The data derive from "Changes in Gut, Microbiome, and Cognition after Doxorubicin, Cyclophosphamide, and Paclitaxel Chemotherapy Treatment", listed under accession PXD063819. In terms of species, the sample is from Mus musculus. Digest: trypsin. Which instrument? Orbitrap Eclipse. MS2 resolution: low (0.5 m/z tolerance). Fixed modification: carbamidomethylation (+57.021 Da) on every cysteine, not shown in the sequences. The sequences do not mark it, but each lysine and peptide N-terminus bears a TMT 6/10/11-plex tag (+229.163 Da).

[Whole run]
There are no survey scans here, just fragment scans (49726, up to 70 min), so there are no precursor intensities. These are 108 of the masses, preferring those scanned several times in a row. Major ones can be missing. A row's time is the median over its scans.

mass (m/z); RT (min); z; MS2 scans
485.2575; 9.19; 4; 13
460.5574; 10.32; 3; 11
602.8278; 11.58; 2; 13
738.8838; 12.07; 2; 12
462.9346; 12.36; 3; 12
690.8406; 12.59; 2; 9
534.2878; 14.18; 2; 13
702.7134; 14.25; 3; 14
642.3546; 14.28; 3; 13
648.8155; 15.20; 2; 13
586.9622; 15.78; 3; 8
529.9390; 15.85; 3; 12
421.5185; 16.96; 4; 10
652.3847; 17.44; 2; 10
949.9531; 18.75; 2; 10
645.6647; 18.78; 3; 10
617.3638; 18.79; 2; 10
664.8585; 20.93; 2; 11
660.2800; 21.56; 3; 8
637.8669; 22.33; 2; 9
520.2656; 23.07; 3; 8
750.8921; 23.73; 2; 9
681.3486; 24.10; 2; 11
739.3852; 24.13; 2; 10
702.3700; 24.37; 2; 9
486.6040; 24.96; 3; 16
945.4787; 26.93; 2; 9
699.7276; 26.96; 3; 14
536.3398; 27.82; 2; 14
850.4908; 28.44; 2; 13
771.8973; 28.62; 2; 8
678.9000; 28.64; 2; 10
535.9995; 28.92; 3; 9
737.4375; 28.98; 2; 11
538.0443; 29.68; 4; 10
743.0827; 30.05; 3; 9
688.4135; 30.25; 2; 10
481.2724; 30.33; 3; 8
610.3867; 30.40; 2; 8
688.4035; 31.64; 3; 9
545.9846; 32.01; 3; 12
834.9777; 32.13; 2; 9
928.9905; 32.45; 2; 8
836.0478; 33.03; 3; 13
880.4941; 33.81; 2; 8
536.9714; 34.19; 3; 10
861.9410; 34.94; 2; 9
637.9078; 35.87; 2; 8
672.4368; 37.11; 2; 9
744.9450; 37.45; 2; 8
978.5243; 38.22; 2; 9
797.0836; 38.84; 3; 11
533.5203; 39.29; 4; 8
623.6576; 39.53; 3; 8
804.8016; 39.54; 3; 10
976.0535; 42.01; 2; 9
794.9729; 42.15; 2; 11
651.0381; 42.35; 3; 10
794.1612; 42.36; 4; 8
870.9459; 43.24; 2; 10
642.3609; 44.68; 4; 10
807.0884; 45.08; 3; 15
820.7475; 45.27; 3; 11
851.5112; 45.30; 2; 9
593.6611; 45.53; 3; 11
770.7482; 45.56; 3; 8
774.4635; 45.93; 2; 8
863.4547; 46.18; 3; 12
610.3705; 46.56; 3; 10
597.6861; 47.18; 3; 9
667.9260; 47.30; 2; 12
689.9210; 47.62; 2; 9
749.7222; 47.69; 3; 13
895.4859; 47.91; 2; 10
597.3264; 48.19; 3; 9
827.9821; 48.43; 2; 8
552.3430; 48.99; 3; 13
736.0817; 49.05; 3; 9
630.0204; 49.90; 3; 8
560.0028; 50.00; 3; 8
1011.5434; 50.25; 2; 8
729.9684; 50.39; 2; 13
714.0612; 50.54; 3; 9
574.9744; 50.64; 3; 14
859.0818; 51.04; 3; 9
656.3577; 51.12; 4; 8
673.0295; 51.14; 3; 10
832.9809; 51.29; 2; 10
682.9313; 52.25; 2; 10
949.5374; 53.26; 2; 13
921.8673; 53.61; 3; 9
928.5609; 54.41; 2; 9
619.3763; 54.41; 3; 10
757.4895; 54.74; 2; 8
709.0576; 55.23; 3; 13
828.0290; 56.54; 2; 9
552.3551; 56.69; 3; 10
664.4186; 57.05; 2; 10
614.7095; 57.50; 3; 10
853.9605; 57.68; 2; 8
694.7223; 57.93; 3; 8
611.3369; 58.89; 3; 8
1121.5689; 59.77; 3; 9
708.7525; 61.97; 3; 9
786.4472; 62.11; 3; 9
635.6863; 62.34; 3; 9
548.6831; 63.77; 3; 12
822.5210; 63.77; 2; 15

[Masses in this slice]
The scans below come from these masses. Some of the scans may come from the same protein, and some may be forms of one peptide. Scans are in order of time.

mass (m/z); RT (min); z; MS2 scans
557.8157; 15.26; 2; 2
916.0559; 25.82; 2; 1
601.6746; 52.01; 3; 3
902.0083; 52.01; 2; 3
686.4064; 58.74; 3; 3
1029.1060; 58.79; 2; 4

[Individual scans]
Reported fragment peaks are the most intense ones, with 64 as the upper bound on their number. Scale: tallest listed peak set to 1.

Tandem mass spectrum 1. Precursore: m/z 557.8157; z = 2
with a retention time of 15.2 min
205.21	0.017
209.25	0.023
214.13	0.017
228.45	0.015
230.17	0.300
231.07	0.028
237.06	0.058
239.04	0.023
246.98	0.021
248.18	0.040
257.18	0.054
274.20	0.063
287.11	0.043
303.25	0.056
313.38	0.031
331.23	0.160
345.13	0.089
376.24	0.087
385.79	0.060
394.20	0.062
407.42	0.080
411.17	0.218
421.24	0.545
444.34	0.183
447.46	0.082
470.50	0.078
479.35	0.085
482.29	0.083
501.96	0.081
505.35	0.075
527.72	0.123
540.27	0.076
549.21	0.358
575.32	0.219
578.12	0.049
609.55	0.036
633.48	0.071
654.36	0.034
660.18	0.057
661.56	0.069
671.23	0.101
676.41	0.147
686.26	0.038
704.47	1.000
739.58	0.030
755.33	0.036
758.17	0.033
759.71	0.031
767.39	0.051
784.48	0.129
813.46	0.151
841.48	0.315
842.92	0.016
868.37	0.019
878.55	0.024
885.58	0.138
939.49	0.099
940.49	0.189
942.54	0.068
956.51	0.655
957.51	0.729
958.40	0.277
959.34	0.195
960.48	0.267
Candidate: TIMEHVR
Estimated probability: 99%
Source protein: Carboxypeptidase A2 (Cpa2, Q504N0) (or a close relative)
Fragment annotation:
257.18	y(2)-NH3
274.20	y(2)
303.25	a(1)
331.23	b(1)
394.20	y(3)-NH3
411.17	y(3)
421.24	b(5)++
444.34	b(2)
540.27	y(4)
549.21	prec-H2O++
575.32	b(3)
654.36	y(5)-NH3
671.23	y(5)
676.41	a(4)
704.47	b(4)
767.39	y(6)-NH3
784.48	y(6)
813.46	a(5)
841.48	b(5)
940.49	b(6)

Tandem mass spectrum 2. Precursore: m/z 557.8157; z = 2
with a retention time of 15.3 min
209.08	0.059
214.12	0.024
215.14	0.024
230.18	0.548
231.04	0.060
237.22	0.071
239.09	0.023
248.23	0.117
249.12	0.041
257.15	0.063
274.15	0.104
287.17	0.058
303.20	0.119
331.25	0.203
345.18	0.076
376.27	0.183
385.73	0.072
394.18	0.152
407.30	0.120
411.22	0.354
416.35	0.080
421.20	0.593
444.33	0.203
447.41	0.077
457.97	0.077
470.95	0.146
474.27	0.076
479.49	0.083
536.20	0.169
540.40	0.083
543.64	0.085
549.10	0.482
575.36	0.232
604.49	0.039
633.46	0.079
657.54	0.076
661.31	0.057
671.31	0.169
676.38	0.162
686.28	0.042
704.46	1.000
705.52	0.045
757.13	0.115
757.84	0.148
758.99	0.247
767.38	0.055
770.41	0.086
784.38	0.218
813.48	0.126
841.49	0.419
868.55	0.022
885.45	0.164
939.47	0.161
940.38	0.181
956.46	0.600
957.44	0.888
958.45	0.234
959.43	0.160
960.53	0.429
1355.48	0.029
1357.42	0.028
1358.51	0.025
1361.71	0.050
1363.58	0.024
Same precursor as scan 1 and at about the same time. Recurring here: that scan's b(4), b(5), b(5)++, y(2), y(3), y(4), y(5) and y(6).
Candidate: TIMEHVR
Estimated probability: 99%
Source protein: Carboxypeptidase A2 (Cpa2, Q504N0) (or a close relative)
Fragment annotation:
257.15	y(2)-NH3
274.15	y(2)
303.20	a(1)
331.25	b(1)
394.18	y(3)-NH3
411.22	y(3)
416.35	a(2)
421.20	b(5)++
444.33	b(2)
470.95	b(6)++
540.40	y(4)
549.10	prec-H2O++
575.36	b(3)
671.31	y(5)
676.38	a(4)
686.28	b(4)-H2O
704.46	b(4)
705.52	b(4) 13C
767.38	y(6)-NH3
784.38	y(6)
813.48	a(5)
841.49	b(5)

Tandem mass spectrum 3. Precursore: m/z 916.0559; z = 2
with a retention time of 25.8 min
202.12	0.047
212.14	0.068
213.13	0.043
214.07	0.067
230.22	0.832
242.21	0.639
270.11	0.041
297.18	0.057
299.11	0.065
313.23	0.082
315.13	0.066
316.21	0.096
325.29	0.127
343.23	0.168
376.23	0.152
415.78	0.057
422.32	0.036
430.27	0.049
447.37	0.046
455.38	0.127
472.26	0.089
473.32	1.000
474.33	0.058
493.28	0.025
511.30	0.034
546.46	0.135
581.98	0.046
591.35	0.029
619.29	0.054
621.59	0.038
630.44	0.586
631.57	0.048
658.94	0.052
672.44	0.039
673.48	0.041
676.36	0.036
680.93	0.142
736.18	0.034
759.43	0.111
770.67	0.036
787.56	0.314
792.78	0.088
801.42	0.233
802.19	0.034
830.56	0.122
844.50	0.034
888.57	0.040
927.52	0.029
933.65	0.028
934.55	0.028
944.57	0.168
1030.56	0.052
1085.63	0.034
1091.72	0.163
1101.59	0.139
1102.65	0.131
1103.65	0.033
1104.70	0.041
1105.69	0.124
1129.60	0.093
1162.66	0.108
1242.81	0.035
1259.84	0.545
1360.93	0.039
Candidate: LESIENLTGLRK
Estimated probability: 80%
Source protein: Proliferation marker protein Ki-67 (Mki67, E9PVX6), if the peptide is right
Fragment annotation:
343.23	b(1)
376.23	y(1)
472.26	b(2)
672.44	b(4)
801.42	b(5)
1030.56	y(7)
1101.59	a(8)
1129.60	b(8)

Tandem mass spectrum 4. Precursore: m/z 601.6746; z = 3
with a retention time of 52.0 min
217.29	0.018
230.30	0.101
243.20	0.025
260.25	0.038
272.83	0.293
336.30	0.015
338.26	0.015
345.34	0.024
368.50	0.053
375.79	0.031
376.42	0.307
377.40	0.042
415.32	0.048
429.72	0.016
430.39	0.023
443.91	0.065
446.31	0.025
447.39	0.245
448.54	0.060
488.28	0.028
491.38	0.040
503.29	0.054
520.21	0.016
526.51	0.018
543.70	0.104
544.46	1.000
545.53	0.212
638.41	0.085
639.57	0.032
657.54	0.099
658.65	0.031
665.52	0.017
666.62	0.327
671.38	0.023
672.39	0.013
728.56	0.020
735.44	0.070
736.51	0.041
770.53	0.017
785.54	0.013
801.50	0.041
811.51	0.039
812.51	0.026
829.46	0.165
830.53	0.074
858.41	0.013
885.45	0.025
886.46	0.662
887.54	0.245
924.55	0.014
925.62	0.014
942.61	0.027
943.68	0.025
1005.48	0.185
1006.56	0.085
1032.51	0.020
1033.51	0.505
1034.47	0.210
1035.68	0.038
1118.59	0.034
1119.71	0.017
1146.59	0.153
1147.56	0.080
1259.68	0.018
Candidate: DTGYYGFLLPAK
Estimated probability: 99%
Source protein: Carboxypeptidase A2 (Cpa2, Q504N0)
Fragment annotation:
272.83	y(3)++
345.34	b(1)
376.42	y(1)
377.40	y(1) 13C
430.39	y(2)-NH3
443.91	b(6)++
446.31	b(2)
447.39	y(2)
448.54	y(2) 13C
503.29	b(3)
544.46	y(3)
545.53	y(3) 13C
638.41	a(4)
657.54	y(4)
658.65	y(4) 13C
801.50	a(5)
811.51	b(5)-H2O
812.51	b(5)-H2O 13C
829.46	b(5)
830.53	b(5) 13C
886.46	b(6)
887.54	b(6) 13C
1033.51	b(7)
1034.47	b(7) 13C
1146.59	b(8)
1147.56	b(8) 13C
1259.68	b(9)

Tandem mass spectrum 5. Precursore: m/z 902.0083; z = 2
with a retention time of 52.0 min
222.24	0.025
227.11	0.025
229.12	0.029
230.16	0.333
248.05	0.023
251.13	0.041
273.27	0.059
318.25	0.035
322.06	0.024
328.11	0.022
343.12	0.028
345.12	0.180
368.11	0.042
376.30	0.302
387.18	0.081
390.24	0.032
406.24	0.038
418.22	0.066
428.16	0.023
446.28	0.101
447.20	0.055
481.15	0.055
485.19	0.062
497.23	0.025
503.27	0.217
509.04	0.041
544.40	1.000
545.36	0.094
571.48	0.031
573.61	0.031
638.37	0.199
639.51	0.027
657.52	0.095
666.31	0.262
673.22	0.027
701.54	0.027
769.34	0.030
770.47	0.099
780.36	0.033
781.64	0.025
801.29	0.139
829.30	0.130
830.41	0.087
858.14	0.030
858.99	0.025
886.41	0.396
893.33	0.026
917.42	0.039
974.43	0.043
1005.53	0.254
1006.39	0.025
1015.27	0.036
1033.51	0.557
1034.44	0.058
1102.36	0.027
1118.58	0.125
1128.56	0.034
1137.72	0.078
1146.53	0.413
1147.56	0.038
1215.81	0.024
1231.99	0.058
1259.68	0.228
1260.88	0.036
The same neutral mass as scan 4, at another charge and at about the same time. Recurring here: that scan's b(5), b(6), b(7), b(8), b(9), y(1), y(3) and y(4).
Candidate: DTGYYGFLLPAK
Estimated probability: 99%
Source protein: Carboxypeptidase A2 (Cpa2, Q504N0)
Fragment annotation:
345.12	b(1)
376.30	y(1)
418.22	a(2)
428.16	b(2)-H2O
446.28	b(2)
485.19	b(3)-H2O
503.27	b(3)
544.40	y(3)
545.36	y(3) 13C
638.37	a(4)
657.52	y(4)
666.31	b(4)
770.47	y(5)
801.29	a(5)
829.30	b(5)
830.41	b(5) 13C
886.41	b(6)
1005.53	a(7)
1033.51	b(7)
1034.44	b(7) 13C
1118.58	a(8)
1128.56	b(8)-H2O
1137.72	y(8)
1146.53	b(8)
1147.56	b(8) 13C
1259.68	b(9)

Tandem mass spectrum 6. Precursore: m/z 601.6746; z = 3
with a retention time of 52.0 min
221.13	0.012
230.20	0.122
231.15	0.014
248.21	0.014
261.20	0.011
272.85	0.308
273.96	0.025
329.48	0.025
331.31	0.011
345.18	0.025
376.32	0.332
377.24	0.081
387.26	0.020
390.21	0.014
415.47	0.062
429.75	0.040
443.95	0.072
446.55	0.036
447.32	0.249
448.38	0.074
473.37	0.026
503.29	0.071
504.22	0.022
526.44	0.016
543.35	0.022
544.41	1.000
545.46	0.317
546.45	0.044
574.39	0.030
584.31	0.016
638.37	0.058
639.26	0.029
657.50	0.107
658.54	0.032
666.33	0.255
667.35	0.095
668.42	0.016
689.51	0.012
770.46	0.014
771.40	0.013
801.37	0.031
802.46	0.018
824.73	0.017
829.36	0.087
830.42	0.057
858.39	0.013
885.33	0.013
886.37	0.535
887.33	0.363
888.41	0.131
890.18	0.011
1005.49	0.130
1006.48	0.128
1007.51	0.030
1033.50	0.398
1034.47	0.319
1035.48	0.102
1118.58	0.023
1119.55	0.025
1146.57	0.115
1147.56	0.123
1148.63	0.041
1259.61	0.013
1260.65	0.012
Same precursor as scan 4 and at about the same time. Shared peaks include that scan's b(6)++, b(7), b(8), y(1), y(2), y(3), y(3)++ and y(4).
Candidate: DTGYYGFLLPAK
Estimated probability: 99%
Source protein: Carboxypeptidase A2 (Cpa2, Q504N0)
Fragment annotation:
272.85	y(3)++
329.48	y(4)++
345.18	b(1)
376.32	y(1)
377.24	y(1) 13C
443.95	b(6)++
447.32	y(2)
448.38	y(2) 13C
503.29	b(3)
504.22	b(3) 13C
544.41	y(3)
545.46	y(3) 13C
638.37	a(4)
657.50	y(4)
658.54	y(4) 13C
666.33	b(4)
667.35	b(4) 13C
801.37	a(5)
829.36	b(5)
830.42	b(5) 13C
886.37	b(6)
887.33	b(6) 13C
1005.49	a(7)
1033.50	b(7)
1034.47	b(7) 13C
1146.57	b(8)

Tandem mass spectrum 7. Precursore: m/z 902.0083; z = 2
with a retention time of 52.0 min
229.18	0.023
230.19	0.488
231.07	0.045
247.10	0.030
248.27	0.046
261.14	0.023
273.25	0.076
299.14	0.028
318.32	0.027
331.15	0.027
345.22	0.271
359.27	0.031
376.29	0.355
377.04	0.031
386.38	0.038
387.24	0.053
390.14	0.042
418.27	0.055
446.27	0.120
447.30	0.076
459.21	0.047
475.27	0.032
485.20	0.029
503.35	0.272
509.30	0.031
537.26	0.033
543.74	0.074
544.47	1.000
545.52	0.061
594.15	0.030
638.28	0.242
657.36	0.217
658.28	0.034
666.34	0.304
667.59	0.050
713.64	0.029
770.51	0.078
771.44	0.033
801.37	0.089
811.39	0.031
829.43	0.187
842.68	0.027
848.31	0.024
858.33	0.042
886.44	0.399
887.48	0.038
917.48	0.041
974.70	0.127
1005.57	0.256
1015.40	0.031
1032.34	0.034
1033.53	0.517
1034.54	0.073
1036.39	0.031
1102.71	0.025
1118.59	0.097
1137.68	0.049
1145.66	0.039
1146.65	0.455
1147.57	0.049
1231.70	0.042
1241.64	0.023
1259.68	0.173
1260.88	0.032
The same precursor as scan 5 and at about the same time. Recurring here: scan 5's b(7), b(8), b(9), y(1), y(3), y(4), y(5) and y(8).
Candidate: DTGYYGFLLPAK
Estimated probability: 99%
Source protein: Carboxypeptidase A2 (Cpa2, Q504N0)
Fragment annotation:
345.22	b(1)
359.27	y(1)-NH3
376.29	y(1)
418.27	a(2)
446.27	b(2)
447.30	y(2)
475.27	a(3)
485.20	b(3)-H2O
503.35	b(3)
544.47	y(3)
545.52	y(3) 13C
638.28	a(4)
657.36	y(4)
658.28	y(4) 13C
666.34	b(4)
770.51	y(5)
771.44	y(5) 13C
801.37	a(5)
811.39	b(5)-H2O
829.43	b(5)
886.44	b(6)
887.48	b(6) 13C
974.70	y(7)
1005.57	a(7)
1015.40	b(7)-H2O
1033.53	b(7)
1034.54	b(7) 13C
1118.59	a(8)
1137.68	y(8)
1146.65	b(8)
1147.57	b(8) 13C
1231.70	a(9)
1241.64	b(9)-H2O
1259.68	b(9)

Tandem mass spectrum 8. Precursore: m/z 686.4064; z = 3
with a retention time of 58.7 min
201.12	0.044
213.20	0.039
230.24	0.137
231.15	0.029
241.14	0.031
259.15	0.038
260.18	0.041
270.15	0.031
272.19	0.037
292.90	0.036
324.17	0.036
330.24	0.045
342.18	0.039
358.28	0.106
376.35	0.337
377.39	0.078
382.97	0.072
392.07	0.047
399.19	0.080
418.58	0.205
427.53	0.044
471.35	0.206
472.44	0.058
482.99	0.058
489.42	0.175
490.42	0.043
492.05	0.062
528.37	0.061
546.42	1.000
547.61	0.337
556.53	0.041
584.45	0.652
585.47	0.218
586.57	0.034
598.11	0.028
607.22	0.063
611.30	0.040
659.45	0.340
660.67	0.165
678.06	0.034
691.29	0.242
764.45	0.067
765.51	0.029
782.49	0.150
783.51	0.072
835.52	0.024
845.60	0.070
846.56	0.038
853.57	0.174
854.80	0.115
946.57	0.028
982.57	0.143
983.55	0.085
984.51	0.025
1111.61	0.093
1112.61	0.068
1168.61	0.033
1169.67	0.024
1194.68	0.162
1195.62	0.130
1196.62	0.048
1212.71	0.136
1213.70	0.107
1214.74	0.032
Candidate: QILPTAEETWLGLK
Estimated probability: 95%
Close rivals: QIIPTAEETWLGLK - 5%
Mass alone cannot separate the I and L versions.
Source protein: Carboxypeptidase A2 (Cpa2, Q504N0) (or a close relative)
Fragment annotation for the leading candidate:
358.28	b(1)
376.35	y(1)
377.39	y(1) 13C
471.35	b(2)
489.42	y(2)
490.42	y(2) 13C
528.37	y(3)-H2O
546.42	y(3)
547.61	y(3) 13C
584.45	b(3)
585.47	b(3) 13C
659.45	y(4)
764.45	b(5)-H2O
782.49	b(5)
783.51	b(5) 13C
835.52	b(6)-H2O
845.60	y(5)
846.56	y(5) 13C
853.57	b(6)
946.57	y(6)
982.57	b(7)
983.55	b(7) 13C
1111.61	b(8)
1112.61	b(8) 13C
1194.68	b(9)-H2O
1195.62	b(9)-H2O 13C
1212.71	b(9)
1213.70	b(9) 13C

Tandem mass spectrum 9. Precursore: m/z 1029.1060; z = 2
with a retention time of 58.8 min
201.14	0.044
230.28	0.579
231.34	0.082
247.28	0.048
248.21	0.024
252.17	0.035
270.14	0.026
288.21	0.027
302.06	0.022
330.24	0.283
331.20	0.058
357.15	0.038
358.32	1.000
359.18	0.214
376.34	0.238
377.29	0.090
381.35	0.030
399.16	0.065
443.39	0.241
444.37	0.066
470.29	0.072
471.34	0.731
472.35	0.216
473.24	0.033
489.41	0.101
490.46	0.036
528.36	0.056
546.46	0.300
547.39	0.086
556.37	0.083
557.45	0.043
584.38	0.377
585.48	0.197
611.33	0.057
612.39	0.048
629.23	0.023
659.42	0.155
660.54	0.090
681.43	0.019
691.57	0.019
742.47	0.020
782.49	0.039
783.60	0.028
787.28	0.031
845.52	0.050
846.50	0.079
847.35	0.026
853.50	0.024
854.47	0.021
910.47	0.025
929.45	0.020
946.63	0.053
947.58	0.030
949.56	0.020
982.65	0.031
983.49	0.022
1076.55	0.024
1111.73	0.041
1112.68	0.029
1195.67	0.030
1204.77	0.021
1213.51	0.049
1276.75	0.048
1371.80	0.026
Same neutral mass as scan 8, at another charge and at about the same time. Shared peaks include scan 8's b(7), b(8), y(1), y(2), y(3), y(4), y(5) and y(6).
Candidate: QILPTAEETWLGLK
Estimated probability: 95%
Close rivals: QIIPTAEETWLGLK - 5%
Mass alone cannot separate the I and L versions.
Source protein: Carboxypeptidase A2 (Cpa2, Q504N0) (or a close relative)
Fragment annotation for the leading candidate:
330.24	a(1)
358.32	b(1)
359.18	b(1) 13C
376.34	y(1)
443.39	a(2)
471.34	b(2)
489.41	y(2)
490.46	y(2) 13C
528.36	y(3)-H2O
546.46	y(3)
547.39	y(3) 13C
556.37	a(3)
584.38	b(3)
659.42	y(4)
681.43	b(4)
782.49	b(5)
845.52	y(5)
853.50	b(6)
946.63	y(6)
947.58	y(6) 13C
982.65	b(7)
983.49	b(7) 13C
1111.73	b(8)
1112.68	b(8) 13C
1195.67	b(9)-NH3
1204.77	y(8)

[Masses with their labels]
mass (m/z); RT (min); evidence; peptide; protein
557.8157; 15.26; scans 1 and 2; TIMEHVR; Cpa2 (or a close relative)
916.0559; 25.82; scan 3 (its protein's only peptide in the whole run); LESIENLTGLRK (uncertain); Mki67, if the peptide is right (rests on one peptide)
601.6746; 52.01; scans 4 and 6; DTGYYGFLLPAK; Cpa2
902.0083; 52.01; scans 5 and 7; DTGYYGFLLPAK; Cpa2
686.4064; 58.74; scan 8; QILPTAEETWLGLK; Cpa2 (or a close relative)
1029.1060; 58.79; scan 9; QILPTAEETWLGLK; Cpa2 (or a close relative)

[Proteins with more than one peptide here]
- Scans 1, 2, 4, 5, 6, 7, 8 and 9: 3 peptides of Carboxypeptidase A2 (Cpa2, Q504N0). These scans cover residues 381-413 of its 417 residues. 2 of the peptides could also come from a close relative.